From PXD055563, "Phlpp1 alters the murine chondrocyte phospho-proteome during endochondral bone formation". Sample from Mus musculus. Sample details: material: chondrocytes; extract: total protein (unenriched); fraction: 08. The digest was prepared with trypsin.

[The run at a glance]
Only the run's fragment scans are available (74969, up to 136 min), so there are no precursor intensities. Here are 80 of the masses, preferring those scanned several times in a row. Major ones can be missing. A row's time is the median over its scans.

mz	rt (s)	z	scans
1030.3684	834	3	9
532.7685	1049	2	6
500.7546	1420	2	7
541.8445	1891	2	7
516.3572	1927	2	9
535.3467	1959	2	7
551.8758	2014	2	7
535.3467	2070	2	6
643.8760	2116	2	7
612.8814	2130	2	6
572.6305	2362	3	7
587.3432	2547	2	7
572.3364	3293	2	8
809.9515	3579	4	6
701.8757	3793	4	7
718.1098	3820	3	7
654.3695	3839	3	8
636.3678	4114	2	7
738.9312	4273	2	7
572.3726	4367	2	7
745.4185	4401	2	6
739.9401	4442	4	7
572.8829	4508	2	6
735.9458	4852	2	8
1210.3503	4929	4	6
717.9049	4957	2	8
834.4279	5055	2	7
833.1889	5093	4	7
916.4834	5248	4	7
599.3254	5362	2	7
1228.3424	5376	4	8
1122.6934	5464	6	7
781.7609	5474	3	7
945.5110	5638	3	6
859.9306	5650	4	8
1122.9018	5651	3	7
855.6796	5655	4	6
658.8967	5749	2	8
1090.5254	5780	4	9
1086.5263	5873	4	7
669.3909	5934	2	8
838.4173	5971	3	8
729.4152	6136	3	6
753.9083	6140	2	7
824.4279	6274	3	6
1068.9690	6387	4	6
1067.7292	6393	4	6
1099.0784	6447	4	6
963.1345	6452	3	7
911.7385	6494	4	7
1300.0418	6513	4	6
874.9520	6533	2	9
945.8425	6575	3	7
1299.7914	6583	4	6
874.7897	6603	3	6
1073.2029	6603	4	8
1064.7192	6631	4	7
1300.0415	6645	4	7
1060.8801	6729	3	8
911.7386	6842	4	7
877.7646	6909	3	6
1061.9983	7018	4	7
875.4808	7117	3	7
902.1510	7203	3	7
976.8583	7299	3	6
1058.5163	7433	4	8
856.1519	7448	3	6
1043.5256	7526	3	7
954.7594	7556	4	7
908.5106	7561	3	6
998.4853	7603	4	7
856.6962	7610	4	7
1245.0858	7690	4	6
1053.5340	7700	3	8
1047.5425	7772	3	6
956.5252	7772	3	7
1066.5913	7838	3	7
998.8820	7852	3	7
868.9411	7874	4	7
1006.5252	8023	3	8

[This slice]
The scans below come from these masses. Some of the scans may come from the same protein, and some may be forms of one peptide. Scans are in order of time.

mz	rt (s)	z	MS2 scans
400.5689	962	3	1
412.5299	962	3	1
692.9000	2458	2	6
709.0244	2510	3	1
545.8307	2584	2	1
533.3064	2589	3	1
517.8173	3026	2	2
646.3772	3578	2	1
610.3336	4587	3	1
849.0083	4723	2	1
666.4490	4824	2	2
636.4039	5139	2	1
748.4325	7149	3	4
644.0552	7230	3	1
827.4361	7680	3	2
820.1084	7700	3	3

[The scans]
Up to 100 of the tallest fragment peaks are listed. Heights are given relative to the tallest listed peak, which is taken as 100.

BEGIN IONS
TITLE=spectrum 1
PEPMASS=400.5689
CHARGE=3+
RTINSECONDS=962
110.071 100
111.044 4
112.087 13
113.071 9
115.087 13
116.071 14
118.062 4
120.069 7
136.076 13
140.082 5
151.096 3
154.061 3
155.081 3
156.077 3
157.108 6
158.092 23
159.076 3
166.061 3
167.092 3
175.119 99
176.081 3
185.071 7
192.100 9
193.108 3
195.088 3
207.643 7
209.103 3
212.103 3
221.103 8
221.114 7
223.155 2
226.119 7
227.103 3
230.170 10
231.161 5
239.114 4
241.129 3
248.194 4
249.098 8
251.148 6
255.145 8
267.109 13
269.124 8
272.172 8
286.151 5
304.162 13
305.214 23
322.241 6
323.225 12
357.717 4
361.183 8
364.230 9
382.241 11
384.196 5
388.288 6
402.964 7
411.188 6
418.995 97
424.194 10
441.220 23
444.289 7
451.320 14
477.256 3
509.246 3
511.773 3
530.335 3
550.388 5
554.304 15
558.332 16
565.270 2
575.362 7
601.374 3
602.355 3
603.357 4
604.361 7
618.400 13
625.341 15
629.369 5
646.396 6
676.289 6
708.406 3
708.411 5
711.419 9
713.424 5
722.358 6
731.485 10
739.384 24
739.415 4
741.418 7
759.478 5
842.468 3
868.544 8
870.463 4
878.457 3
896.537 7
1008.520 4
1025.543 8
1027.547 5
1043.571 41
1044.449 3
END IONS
Annotation:
- y1 +R, 175.119
- y2 +E, 304.162
- y3 +H, 441.220
- y3 2+, 221.114
- y4 +L, 554.304
- y5 +A, 625.341
- y6 +N, 739.384
- b1 2+ +[+304.2071]-R, 231.161
- b2 +N, 575.362
- b3 +A, 646.396
- b4 +L, 759.478
- b5 +H, 896.537
- y1-H2O, 157.108
- y1-NH3, 158.092
- y2-H2O, 286.151
- y3-NH3, 424.194
- y6-NH3, 722.358
- b2-NH3, 558.332
- b3-NH3, 629.369
- a3, 618.400
- a4, 731.485
- a5, 868.544
- imm(H), 110.071
- imm(R-NH3), 112.087
- whole tag, 305.214
Sequences that fit:
- [+304.2071]-RNALHER, 99%
Protein: Spectrin alpha chain, non-erythrocytic 1 (Sptan1, P16546)

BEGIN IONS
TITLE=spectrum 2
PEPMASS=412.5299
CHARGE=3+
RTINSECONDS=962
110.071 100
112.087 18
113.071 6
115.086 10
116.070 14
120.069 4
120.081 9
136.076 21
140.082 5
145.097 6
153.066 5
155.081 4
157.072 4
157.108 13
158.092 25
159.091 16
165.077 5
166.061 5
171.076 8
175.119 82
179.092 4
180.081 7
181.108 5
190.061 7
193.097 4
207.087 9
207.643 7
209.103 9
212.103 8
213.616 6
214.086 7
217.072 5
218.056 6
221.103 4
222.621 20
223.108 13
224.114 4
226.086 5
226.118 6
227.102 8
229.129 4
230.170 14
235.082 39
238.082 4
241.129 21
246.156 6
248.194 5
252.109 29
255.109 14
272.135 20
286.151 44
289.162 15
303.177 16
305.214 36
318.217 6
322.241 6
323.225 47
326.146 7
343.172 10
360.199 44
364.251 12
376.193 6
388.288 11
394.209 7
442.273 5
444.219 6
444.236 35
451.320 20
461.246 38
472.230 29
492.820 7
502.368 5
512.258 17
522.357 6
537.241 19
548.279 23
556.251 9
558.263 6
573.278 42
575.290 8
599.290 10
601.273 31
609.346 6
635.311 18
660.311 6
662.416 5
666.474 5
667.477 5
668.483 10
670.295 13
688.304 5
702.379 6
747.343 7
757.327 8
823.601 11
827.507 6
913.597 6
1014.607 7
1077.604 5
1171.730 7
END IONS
Annotation:
- y1 +R, 175.119
- y2 +N, 289.162
- y3 +A, 360.199
- y4 +T, 461.246
- y5 +S, 548.279
- y6 +S, 635.311
- b2 +RE, 286.151
- b3 +W, 472.230
- b4 +E, 601.273
- b5 +S, 688.304
- y1-H2O, 157.108
- y1-NH3, 158.092
- y2-NH3, 272.135
- y3-NH3, 343.172
- y4-NH3, 444.219
- b5-H2O, 670.295
- b6-H2O, 757.327
- a3, 444.236
- a4, 573.278
- a5, 660.311
- imm(R-NH3), 112.087
- imm(W), 159.091
Sequences that fit:
- REWESSTANR, 99%
Protein: RNA exonuclease 4 (Rexo4, Q6PAQ4)

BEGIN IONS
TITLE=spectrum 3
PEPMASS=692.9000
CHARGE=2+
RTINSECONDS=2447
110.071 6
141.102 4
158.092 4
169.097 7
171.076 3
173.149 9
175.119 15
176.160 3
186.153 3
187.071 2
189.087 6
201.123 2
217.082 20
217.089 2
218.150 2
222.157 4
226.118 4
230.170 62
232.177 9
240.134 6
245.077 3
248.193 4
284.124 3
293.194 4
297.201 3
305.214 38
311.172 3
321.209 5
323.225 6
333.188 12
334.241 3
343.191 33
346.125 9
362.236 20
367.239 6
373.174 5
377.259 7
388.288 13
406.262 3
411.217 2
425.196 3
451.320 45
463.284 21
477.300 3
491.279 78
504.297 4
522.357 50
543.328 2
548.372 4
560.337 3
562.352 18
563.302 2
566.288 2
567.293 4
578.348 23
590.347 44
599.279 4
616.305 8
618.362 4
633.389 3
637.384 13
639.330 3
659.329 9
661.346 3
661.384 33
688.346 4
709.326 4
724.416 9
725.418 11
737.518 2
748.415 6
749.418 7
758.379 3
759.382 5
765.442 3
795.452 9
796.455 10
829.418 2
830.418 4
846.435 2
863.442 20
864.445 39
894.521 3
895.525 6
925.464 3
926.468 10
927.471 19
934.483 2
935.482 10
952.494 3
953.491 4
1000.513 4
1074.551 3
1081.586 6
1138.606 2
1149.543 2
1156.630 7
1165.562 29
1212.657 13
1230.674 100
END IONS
Annotation:
- y1 +K[+304.2071], 451.320
- y2 +A, 522.357
- y3 +D, 637.384
- y4 +S, 724.416
- y5 +A, 795.452
- y6 +V, 894.521
- b1 +[+304.2071]-G, 362.236
- b2 +E, 491.279
- b3 +V, 590.347
- b4 +A, 661.384
- b5 +S, 748.415
- b6 +D, 863.442
- b7 +A, 934.483
- a1, 334.241
- a2, 463.284
- a3, 562.352
- a4, 633.389
- int. VASD, 373.174
- whole tag, 305.214
Sequences that fit:
- [+304.2071]-GEVASDAK[+304.2071], 99%
Protein: Galectin-1 (Lgals1, P16045)

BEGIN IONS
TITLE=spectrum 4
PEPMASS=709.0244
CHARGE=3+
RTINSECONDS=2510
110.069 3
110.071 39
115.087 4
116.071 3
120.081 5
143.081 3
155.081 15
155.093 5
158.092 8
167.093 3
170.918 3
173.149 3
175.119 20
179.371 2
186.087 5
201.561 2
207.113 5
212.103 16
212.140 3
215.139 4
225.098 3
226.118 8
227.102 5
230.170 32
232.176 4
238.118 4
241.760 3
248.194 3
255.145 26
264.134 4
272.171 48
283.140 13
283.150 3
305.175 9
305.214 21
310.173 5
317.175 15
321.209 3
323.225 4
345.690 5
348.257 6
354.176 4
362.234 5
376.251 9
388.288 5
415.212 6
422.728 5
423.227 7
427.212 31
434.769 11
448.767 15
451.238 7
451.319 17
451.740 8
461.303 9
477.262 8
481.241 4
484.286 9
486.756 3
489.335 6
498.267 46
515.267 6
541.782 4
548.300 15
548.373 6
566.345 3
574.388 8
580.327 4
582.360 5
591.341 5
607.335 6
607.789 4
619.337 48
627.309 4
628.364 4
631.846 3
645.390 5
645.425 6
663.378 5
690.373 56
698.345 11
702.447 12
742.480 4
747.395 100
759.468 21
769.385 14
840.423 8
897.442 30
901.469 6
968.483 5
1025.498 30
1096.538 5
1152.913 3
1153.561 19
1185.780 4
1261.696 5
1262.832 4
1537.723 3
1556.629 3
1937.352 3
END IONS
Annotation:
- y1 +R, 175.119
- y2 +P, 272.171
- y4 +PE, 498.267
- y5 +E, 627.309
- y6 +A, 698.345
- y7 +A, 769.385
- y8 +A, 840.423
- y9 +G, 897.442
- y10 +A, 968.483
- y11 +G, 1025.498
- y12 +A, 1096.538
- y13 +G, 1153.561
- b1 +[+304.2071]-G, 362.234
- b2 +D, 477.262
- b3 +A, 548.300
- b4 +A, 619.337
- b5 +A, 690.373
- b6 +G, 747.395
- b8 +PG, 901.469
- y1-NH3, 158.092
- y2-NH3, 255.145
- y4-NH3, 481.241
- a4, 591.341
- int. AA-CO, 115.087
- int. AA, 143.081
- int. GP, 155.081
- int. GAG, 186.087
- int. GPG, 212.103
- int. AGP, 226.118
- int. EP, 227.102
- int. AGPG, 283.140
- int. PGAGA, 354.176
- whole tag, 305.214
Sequences that fit:
- [+304.2071]-GDAAAGPGAGAGAGAAAEPEPR, 99%
Protein: Nucleoredoxin (Nxn, P97346)

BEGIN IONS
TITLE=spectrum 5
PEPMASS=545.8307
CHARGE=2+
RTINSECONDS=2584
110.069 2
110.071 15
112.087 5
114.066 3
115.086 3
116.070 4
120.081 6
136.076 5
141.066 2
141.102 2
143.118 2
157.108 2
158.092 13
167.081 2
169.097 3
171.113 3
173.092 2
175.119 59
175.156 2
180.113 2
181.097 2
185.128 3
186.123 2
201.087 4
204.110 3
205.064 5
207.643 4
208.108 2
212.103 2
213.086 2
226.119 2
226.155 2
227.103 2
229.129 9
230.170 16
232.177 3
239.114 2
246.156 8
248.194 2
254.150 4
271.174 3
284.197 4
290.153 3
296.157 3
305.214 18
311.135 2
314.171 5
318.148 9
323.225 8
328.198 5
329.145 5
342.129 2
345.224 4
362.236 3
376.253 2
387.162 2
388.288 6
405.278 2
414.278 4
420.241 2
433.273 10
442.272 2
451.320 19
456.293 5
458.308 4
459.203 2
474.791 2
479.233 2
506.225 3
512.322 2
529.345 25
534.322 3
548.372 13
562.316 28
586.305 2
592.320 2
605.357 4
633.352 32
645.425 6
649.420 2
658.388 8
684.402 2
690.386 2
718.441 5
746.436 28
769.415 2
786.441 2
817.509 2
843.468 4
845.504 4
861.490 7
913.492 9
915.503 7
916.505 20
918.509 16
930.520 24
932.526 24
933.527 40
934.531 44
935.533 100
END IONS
Annotation:
- y1 +R, 175.119
- y2 +A, 246.156
- y3 +V, 345.224
- y4 +L, 458.308
- y5 +A, 529.345
- y6 +E, 658.388
- b1 +[+304.2071]-Q, 433.273
- b2 +E, 562.316
- b3 +A, 633.352
- b4 +L, 746.436
- b5 +V, 845.504
- y1-H2O, 157.108
- y1-NH3, 158.092
- y2-NH3, 229.129
- y3-NH3, 328.198
- y5-NH3, 512.322
- a1, 405.278
- a2, 534.322
- a3, 605.357
- a4, 718.441
- a5, 817.509
- int. ALV, 284.197
- int. EAL, 314.171
- imm(R-NH3), 112.087
- whole tag, 305.214
Sequences that fit:
- [+304.2071]-QEALVAR, 99%
Protein: Spectrin alpha chain, non-erythrocytic 1 (Sptan1, P16546)

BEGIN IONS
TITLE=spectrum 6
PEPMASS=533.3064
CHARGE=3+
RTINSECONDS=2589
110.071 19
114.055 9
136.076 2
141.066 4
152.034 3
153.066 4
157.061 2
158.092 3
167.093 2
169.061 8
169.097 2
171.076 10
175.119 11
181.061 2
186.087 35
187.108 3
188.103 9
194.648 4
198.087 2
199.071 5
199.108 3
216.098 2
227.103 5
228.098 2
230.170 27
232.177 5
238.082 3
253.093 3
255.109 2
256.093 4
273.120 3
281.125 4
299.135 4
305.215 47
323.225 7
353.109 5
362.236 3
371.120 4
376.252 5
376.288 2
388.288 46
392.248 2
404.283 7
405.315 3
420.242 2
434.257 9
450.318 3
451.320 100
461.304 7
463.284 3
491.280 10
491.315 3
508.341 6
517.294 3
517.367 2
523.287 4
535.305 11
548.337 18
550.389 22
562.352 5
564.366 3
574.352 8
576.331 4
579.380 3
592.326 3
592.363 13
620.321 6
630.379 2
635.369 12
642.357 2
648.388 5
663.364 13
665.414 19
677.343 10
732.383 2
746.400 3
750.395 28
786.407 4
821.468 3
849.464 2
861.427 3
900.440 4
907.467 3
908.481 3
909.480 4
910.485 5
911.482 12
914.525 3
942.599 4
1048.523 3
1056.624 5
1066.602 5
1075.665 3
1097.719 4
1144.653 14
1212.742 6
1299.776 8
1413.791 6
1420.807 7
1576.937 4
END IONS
Annotation:
- y1 +K[+304.2071], 451.320
- y2 +V, 550.389
- y3 +D, 665.414
- y4 +K[+304.2071], 1097.719
- y5 +D, 1212.742
- y6 +S, 1299.776
- b1 +[+42.0106]-A, 114.055
- b2 +G, 171.076
- b3 +Q, 299.135
- b7, 1048.523
- y3-NH3, 648.388
- b2-H2O, 153.066
- b3-H2O, 281.125
- int. GQS-H2O, 255.109
- int. GQS, 273.120
- int. SDK[+304.2071], 635.369
- int. DK[+304.2071]D, 663.364
- int. SDK[+304.2071]D, 750.395
- whole tag, 305.215
Sequences that fit:
- [+42.0106]-AGQSDK[+304.2071]DVK[+304.2071], 99%
Protein: Cytochrome b5 (Cyb5a, P56395)

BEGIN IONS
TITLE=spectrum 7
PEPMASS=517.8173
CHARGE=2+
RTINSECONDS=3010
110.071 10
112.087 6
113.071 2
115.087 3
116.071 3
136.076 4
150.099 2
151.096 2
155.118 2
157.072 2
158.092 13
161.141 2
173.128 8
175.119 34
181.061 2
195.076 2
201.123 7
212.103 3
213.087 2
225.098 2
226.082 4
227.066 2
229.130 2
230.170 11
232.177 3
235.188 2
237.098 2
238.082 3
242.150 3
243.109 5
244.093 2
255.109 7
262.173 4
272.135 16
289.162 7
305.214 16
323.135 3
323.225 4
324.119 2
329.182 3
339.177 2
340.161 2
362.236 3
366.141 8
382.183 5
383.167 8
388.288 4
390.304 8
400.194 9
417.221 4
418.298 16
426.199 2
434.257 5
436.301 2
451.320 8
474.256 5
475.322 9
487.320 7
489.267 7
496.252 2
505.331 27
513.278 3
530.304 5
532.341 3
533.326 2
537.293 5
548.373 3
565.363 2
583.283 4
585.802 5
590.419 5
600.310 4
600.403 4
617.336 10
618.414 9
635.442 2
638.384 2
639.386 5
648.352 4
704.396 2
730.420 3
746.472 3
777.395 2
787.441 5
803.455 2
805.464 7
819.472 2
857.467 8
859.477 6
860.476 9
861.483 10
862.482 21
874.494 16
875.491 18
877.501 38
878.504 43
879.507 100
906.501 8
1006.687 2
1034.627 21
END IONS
Annotation:
- y1 +R, 175.119
- y3 +GG, 289.162
- y5 +GA, 417.221
- y6 +L, 530.304
- y7 +S, 617.336
- b1 +[+304.2071]-L, 418.298
- b2 +S, 505.331
- b3 +L, 618.414
- b5 +GA, 746.472
- y1-NH3, 158.092
- y3-NH3, 272.135
- y5-NH3, 400.194
- y6-NH3, 513.278
- y7-NH3, 600.310
- b2-H2O, 487.320
- b3-H2O, 600.403
- a1, 390.304
- a3, 590.419
- precursor, 1034.627
- int. LGA, 242.150
- int. GAGG, 243.109
- int. SLGA, 329.182
- imm(R-NH3), 112.087
- whole tag, 305.214
Sequences that fit:
- [+304.2071]-LSLGAGGR, 95%
Protein: Transmembrane protein 151A (Tmem151a, Q6GQT5)

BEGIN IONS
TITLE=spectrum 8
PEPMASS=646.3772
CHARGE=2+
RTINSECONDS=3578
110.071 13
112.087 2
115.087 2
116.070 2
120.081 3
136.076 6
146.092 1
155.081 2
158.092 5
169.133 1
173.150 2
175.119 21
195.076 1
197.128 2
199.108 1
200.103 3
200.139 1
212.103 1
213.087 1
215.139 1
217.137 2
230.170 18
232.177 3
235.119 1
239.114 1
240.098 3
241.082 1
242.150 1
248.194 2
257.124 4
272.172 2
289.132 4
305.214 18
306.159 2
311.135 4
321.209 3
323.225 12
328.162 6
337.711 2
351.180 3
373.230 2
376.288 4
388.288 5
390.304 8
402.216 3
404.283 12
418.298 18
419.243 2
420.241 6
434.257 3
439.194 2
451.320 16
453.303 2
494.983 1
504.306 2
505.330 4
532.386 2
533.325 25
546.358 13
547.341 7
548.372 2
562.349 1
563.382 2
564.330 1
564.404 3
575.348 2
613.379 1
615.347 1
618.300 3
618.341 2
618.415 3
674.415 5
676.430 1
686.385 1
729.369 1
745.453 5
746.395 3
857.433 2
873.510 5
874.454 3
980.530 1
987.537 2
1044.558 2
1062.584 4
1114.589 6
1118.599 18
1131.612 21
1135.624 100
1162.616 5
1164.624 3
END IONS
Annotation:
- y1 +R, 175.119
- y2 +M, 306.159
- y3 +L, 419.243
- y5 +AQ, 618.341
- y6 +Q, 746.395
- y7 +Q, 874.454
- b1 +[+304.2071]-L, 418.298
- b2 +Q, 546.358
- b3 +Q, 674.415
- b4 +A, 745.453
- b5 +Q, 873.510
- y1-NH3, 158.092
- y2-NH3, 289.132
- y3-NH3, 402.216
- y6-NH3, 729.369
- y7-NH3, 857.433
- a1, 390.304
- int. QQA, 328.162
- imm(R-NH3), 112.087
- whole tag, 305.214
Sequences that fit:
- [+304.2071]-LQQAQLMR, 98%
Protein: Histone lysine acetyltransferase CREBBP (Crebbp, P45481)

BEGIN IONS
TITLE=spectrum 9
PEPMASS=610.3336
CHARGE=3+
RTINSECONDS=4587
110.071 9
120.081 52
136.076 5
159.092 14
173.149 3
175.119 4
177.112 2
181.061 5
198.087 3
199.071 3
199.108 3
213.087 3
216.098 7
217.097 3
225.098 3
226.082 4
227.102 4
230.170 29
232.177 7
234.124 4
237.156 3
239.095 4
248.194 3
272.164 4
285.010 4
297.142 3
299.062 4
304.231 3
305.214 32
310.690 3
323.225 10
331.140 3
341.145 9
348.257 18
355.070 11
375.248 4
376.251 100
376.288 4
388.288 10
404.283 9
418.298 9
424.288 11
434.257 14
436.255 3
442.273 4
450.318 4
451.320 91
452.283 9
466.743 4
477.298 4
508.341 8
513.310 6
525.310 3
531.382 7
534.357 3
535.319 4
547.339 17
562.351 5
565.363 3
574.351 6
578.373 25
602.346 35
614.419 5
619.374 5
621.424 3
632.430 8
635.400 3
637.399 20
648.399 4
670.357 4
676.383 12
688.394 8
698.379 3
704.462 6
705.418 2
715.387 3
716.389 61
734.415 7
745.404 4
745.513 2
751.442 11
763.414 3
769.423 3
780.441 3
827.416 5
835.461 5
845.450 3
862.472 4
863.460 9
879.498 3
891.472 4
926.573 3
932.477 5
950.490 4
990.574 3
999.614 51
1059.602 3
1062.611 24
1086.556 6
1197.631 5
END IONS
Annotation:
- y1 +K[+304.2071], 451.320
- y2 +W, 637.399
- y3 +N, 751.442
- y4 +Q, 879.498
- b1 +[+304.2071]-A, 376.251
- b3 +PE, 602.346
- b4 +N, 716.389
- b5 +F, 863.460
- b6 +S, 950.490
- y2-NH3 2+, 310.690
- y3-NH3, 734.415
- y4-NH3, 862.472
- b4-H2O, 698.379
- b5-H2O, 845.450
- b6-H2O, 932.477
- a1, 348.257
- a3, 574.351
- a4, 688.394
- a5, 835.461
- int. SQ-H2O, 198.087
- int. PE-CO, 199.108
- int. SQ, 216.098
- int. PE, 227.102
- int. PEN, 341.145
- imm(F), 120.081
- imm(W), 159.092
- whole tag, 305.214
Sequences that fit:
- [+304.2071]-APENFSQNWK[+304.2071], 99%
Protein: RNA exonuclease 4 (Rexo4, Q6PAQ4)

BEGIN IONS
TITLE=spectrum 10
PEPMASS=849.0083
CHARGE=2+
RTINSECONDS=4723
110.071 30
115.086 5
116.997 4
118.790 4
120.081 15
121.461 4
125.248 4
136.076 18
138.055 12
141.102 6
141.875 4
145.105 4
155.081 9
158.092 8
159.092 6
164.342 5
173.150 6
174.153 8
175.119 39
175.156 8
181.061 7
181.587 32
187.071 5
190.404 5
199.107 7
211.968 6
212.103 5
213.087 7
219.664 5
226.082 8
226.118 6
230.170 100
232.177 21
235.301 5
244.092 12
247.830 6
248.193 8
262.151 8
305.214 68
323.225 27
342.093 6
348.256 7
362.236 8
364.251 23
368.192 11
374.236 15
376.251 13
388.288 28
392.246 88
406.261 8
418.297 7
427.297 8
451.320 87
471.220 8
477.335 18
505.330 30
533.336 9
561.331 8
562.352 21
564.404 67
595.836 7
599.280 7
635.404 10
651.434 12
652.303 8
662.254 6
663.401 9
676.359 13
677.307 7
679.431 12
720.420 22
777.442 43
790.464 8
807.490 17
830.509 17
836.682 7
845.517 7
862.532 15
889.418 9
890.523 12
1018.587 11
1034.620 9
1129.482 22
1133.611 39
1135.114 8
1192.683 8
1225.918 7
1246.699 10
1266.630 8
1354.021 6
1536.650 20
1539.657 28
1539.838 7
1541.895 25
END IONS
Annotation:
- y1 +K[+304.2071], 451.320
- y2 +L, 564.404
- y3 +D, 679.431
- y4 +Q, 807.490
- y7 +GGI, 1034.620
- y9 +GT, 1192.683
- b1 +[+304.2071]-S, 392.246
- b2 +I, 505.330
- b3 +G, 562.352
- b4 +T, 663.401
- b5 +G, 720.420
- b6 +G, 777.442
- b7 +I, 890.523
- b8 +Q, 1018.587
- b9 +D, 1133.611
- b10 +L, 1246.699
- y4-NH3, 790.464
- a1, 364.251
- a2, 477.335
- a4, 635.404
- a7, 862.532
- whole tag, 305.214
Sequences that fit:
- [+304.2071]-SIGTGGIQDLK[+304.2071], 99%
Protein: Exocyst complex component 5 (Exoc5, Q3TPX4)

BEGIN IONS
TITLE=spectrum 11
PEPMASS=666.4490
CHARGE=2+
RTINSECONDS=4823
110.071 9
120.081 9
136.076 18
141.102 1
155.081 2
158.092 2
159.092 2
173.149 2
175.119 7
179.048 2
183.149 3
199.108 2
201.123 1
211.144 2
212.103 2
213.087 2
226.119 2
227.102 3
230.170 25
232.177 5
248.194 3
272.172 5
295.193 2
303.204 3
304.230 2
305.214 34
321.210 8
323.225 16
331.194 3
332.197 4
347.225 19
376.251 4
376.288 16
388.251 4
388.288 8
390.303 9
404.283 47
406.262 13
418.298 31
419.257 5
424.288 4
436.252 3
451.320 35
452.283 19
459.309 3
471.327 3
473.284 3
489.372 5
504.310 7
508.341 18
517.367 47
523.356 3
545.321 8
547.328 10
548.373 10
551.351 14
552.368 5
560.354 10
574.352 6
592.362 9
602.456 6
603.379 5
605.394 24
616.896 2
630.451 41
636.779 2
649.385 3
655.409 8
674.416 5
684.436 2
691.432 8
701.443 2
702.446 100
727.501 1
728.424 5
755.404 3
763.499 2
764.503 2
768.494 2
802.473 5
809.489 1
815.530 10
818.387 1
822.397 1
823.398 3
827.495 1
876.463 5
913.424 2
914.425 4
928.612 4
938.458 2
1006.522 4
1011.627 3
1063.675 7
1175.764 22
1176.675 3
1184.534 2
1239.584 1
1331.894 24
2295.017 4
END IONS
Annotation:
- y1 +K[+304.2071], 451.320
- y2 +G, 508.341
- y3 +P, 605.394
- y4 +P, 702.446
- y5 +L, 815.530
- y6 +I, 928.612
- b1 +[+304.2071]-V, 404.283
- b2 +I, 517.367
- b3 +L, 630.451
- b4 +P, 727.501
- y4-H2O, 684.436
- a1, 376.288
- a2, 489.372
- a3, 602.456
- precursor, 1331.894
- whole tag, 305.214
Sequences that fit:
- [+304.2071]-VILPPGK[+304.2071], 99%
Protein: Elongation factor Tu, mitochondrial (Tufm, Q8BFR5)

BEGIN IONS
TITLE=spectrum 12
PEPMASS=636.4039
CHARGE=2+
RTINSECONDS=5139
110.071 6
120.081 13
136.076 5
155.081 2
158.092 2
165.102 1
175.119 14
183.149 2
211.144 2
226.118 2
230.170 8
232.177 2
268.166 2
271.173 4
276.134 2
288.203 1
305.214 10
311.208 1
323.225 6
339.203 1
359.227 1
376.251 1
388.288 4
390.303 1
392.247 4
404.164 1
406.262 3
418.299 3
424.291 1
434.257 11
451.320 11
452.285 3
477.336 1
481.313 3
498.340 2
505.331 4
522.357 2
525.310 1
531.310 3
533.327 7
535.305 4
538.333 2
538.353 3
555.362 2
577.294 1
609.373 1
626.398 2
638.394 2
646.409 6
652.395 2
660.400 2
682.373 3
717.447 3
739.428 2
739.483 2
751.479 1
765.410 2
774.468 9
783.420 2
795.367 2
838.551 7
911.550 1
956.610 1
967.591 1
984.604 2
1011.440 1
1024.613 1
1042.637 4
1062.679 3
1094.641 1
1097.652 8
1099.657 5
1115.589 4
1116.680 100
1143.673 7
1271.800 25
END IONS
Annotation:
- y1 +R, 175.119
- y2 +L, 288.203
- y4 +PL, 498.340
- y5 +G, 555.362
- y6 +A, 626.398
- y7 +I, 739.483
- y8 +V, 838.551
- b1 +[+304.2071]-E, 434.257
- b2 +V, 533.327
- b3 +I, 646.409
- b4 +A, 717.447
- b5 +G, 774.468
- b7 +PL, 984.604
- y1-NH3, 158.092
- y4-NH3, 481.313
- y5-NH3, 538.333
- y6-NH3, 609.373
- a1, 406.262
- a2, 505.331
- a7, 956.610
- precursor, 1271.800
- int. AGP, 226.118
- int. GPL, 268.166
- int. IAGP, 339.203
- whole tag, 305.214
Sequences that fit:
- [+304.2071]-EVIAGPLLR, 99%
Protein: Nucleoredoxin (Nxn, P97346)

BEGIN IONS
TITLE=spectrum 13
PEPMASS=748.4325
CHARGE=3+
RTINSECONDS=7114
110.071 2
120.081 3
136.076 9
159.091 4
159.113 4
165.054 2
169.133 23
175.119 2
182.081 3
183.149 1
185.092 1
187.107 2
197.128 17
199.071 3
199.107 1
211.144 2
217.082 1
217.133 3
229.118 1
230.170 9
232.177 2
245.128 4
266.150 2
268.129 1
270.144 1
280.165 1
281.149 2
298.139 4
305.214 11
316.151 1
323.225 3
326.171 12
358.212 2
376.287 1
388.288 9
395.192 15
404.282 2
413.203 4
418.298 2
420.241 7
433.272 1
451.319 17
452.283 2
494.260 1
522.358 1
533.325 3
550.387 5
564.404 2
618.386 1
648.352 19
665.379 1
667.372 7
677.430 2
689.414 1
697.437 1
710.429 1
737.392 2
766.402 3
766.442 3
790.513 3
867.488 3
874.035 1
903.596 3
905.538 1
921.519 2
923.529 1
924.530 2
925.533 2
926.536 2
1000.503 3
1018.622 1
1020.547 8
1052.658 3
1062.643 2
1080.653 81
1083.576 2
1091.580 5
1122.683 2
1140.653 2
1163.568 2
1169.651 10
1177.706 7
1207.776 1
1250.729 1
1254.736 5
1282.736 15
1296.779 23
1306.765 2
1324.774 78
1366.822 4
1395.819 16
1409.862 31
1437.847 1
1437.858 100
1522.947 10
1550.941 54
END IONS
Annotation:
- y1 +Y, 182.081
- y2 +V, 281.149
- b1 +[+304.2071]-D, 420.241
- b2 +L, 533.325
- b3 +D, 648.352
- b4 +K[+304.2071], 1080.653
- b5 +P, 1177.706
- b6 +F, 1324.774
- b7 +L, 1437.858
- b8 +L, 1550.941
- b10 2+ +PV, 874.035
- b4-H2O, 1062.643
- b6-H2O, 1306.765
- b7-H2O 2+, 710.429
- a4, 1052.658
- a6, 1296.779
- a7, 1409.862
- a8, 1522.947
- int. SV-CO, 159.113
- int. PV-CO, 169.133
- int. LP-CO, 183.149
- int. SV, 187.107
- int. PV, 197.128
- int. ES-H2O, 199.071
- int. LP, 211.144
- int. ES, 217.082
- int. PF-CO, 217.133
- int. LD, 229.118
- int. PF, 245.128
- int. VES-H2O, 298.139
- int. VES, 316.151
- int. PVE, 326.171
- int. PFL, 358.212
- int. PVES, 413.203
- int. K[+304.2071]PF, 677.430
- int. K[+304.2071]PFL, 790.513
- imm(F), 120.081
- imm(Y), 136.076
- whole tag, 305.214
Sequences that fit:
- [+304.2071]-DLDK[+304.2071]PFLLPVESVY, 99%
Protein: Elongation factor Tu, mitochondrial (Tufm, Q8BFR5)

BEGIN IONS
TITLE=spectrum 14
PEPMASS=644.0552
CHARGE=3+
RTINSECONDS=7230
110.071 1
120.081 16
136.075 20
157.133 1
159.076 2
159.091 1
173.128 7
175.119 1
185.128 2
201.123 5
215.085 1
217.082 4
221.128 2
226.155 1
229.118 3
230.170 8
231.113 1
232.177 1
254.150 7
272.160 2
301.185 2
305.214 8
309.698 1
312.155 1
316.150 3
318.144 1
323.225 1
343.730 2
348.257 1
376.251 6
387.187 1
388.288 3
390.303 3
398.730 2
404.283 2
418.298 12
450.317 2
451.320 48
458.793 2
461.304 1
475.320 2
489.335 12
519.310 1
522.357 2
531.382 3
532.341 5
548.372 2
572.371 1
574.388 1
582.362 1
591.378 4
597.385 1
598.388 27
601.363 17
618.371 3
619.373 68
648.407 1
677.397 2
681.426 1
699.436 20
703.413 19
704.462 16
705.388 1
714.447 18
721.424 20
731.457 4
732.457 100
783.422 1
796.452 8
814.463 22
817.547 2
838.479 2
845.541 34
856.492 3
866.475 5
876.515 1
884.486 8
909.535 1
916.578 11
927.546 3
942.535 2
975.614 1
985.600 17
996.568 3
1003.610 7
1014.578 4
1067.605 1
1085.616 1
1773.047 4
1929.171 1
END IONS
Annotation:
- y1 +K[+304.2071], 451.320
- y2 +F, 598.388
- y3 +T, 699.436
- y4 +D, 814.463
- y5 +L, 927.546
- y6 +S, 1014.578
- y7 +A, 1085.616
- b1 +[+304.2071]-I, 418.298
- b2 +G, 475.320
- b3 +G, 532.341
- b4 +S, 619.373
- b5 +I, 732.457
- b6 +L, 845.541
- b7 +A, 916.578
- b8 +S, 1003.610
- y3-H2O, 681.426
- y4-H2O, 796.452
- y4-H2O 2+, 398.730
- y5-H2O, 909.535
- y6-H2O, 996.568
- y7-H2O, 1067.605
- b4-H2O, 601.363
- b5-H2O, 714.447
- b8-H2O, 985.600
- a1, 390.303
- a4, 591.378
- a5, 704.462
- a6, 817.547
- a8, 975.614
- int. LA-CO, 157.133
- int. AS, 159.076
- int. SI-CO, 173.128
- int. LA, 185.128
- int. SI, 201.123
- int. DT, 217.082
- int. LD, 229.118
- int. LAS-H2O, 254.150
- int. LAS, 272.160
- int. SLD, 316.150
- int. ASLD, 387.187
- imm(F), 120.081
- whole tag, 305.214
Sequences that fit:
- [+304.2071]-IGGSILASLDTFK[+304.2071], 99%
Protein: Alpha-centractin (Actr1a, P61164) (or a close relative)

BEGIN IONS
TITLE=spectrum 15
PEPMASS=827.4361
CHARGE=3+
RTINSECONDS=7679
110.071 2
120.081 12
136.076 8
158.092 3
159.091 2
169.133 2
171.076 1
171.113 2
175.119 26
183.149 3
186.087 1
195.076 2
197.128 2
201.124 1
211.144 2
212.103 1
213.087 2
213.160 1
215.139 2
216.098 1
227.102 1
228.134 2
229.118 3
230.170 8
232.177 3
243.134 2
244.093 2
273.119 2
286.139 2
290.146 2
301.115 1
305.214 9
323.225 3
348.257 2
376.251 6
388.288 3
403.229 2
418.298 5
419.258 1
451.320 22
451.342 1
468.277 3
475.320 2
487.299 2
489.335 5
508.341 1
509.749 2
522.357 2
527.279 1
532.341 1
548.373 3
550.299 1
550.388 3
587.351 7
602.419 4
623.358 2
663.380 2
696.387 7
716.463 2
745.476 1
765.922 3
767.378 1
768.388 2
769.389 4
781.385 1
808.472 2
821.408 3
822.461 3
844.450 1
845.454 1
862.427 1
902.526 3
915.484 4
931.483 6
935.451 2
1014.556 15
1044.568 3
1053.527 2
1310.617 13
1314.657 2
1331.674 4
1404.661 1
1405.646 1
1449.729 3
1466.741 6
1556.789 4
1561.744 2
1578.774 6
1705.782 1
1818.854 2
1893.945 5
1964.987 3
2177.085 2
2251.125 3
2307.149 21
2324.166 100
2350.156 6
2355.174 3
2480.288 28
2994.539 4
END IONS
Annotation:
- y1 +R, 175.119
- y2 +D, 290.146
- y3 +L, 403.229
- y5 +AL, 587.351
- y8 +GAE, 844.450
- y9 +A, 915.484
- y10 +V, 1014.556
- y14, 1449.729
- y15 +E, 1578.774
- b1 +[+304.2071]-A, 376.251
- b2 +L, 489.335
- b3 +I, 602.419
- b4 +N, 716.463
- b6 +AD, 902.526
- b11, 1466.741
- b16, 1893.945
- b17 +A, 1964.987
- y1-NH3, 158.092
- y2-NH3, 273.119
- y15-NH3, 1561.744
- a1, 348.257
- precursor, 2480.288
- int. VAG, 228.134
- int. NAD, 301.115
- whole tag, 305.214
- y8 isotope, 845.454
Sequences that fit:
- [+304.2071]-ALINADELANDVAGAEALLDR + a sodium ion in place of a proton (+21.982 Da) (site open), 90%
Protein: Spectrin alpha chain, non-erythrocytic 1 (Sptan1, P16546)

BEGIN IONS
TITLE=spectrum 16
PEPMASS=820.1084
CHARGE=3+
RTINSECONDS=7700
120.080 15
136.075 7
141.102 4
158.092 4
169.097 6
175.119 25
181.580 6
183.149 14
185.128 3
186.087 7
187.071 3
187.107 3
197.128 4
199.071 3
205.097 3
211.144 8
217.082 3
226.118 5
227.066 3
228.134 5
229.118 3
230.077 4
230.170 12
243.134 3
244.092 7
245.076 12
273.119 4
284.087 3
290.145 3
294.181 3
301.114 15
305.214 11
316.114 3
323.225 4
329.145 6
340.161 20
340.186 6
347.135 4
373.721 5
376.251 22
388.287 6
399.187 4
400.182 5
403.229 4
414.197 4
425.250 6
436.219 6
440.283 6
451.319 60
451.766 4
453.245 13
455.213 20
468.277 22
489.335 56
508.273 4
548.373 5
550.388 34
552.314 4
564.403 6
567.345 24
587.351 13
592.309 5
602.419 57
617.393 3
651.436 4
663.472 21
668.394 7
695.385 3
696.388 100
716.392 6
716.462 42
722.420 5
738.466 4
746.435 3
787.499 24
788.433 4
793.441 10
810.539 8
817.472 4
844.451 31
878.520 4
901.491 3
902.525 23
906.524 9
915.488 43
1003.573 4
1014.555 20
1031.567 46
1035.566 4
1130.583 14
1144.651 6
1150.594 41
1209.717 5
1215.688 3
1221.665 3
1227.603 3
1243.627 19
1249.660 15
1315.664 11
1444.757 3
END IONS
Compared with scan 15, this peptide measures about 21.98 Da lighter. The peaks in common include scan 15's b6, y1, y2, y3, y5, y8, y9 and y10. Shifted by that mass: that scan's b11 to 1444.757.
Annotation:
- y1 +R, 175.119
- y2 +D, 290.145
- y3 +L, 403.229
- y5 +AL, 587.351
- y5 2+, 294.181
- y6 +E, 716.392
- y8 +GA, 844.451
- y9 +A, 915.488
- y10 +V, 1014.555
- y12 +ND, 1243.627
- b1 +[+304.2071]-A, 376.251
- b2 +L, 489.335
- b3 +I, 602.419
- b4 +N, 716.462
- b5 +A, 787.499
- b6 +D, 902.525
- b7 +E, 1031.567
- b8 +L, 1144.651
- b9 +A, 1215.688
- b11 +ND, 1444.757
- y1-NH3, 158.092
- y2-NH3, 273.119
- a7, 1003.573
- int. VAG, 228.134
- int. NAD, 301.114
- int. ADE, 316.114
- int. NDV, 329.145
- int. ANDV, 400.182
- int. INAD, 414.197
- whole tag, 305.214
Sequences that fit:
- [+304.2071]-ALINADELANDVAGAEALLDR, 99%
Protein: Spectrin alpha chain, non-erythrocytic 1 (Sptan1, P16546)

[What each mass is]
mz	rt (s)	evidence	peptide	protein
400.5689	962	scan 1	[+304.2071]-RNALHER	Sptan1
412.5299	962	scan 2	REWESSTANR	Rexo4
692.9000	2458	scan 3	[+304.2071]-GEVASDAK[+304.2071]	Lgals1
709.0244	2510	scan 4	[+304.2071]-GDAAAGPGAGAGAGAAAEPEPR	Nxn
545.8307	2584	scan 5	[+304.2071]-QEALVAR	Sptan1
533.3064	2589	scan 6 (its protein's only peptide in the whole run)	[+42.0106]-AGQSDK[+304.2071]DVK[+304.2071]	Cyb5a (rests on one peptide)
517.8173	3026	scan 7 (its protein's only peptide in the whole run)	[+304.2071]-LSLGAGGR	Tmem151a (rests on one peptide)
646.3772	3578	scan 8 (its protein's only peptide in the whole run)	[+304.2071]-LQQAQLMR	Crebbp (rests on one peptide)
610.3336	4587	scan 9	[+304.2071]-APENFSQNWK[+304.2071]	Rexo4
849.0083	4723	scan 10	[+304.2071]-SIGTGGIQDLK[+304.2071]	Exoc5
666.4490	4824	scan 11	[+304.2071]-VILPPGK[+304.2071]	Tufm
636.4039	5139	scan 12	[+304.2071]-EVIAGPLLR	Nxn
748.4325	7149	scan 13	[+304.2071]-DLDK[+304.2071]PFLLPVESVY	Tufm
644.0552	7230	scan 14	[+304.2071]-IGGSILASLDTFK[+304.2071]	Actr1a (or a close relative)
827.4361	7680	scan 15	[+304.2071]-ALINADELANDVAGAEALLDR and a sodium ion in place of a proton (+21.982 Da), position not fixed by the fragments	Sptan1
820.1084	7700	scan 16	[+304.2071]-ALINADELANDVAGAEALLDR	Sptan1

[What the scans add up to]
- Scans 1, 5, 15 and 16: 3 peptides of Spectrin alpha chain, non-erythrocytic 1 (Sptan1, P16546). These scans cover residues 382-402, 555-561 and 759-765 of its 2472 residues.
- Scans 2 and 9: 2 peptides of RNA exonuclease 4 (Rexo4, Q6PAQ4). These scans cover residues 76-85 and 409-418 of its 432 residues.
- Scans 4 and 12: 2 peptides of Nucleoredoxin (Nxn, P97346). These scans cover residues 62-83 and 172-180 of its 435 residues.
- Scans 11 and 13: 2 peptides of Elongation factor Tu, mitochondrial (Tufm, Q8BFR5). These scans cover residues 253-266 and 389-395 of its 452 residues.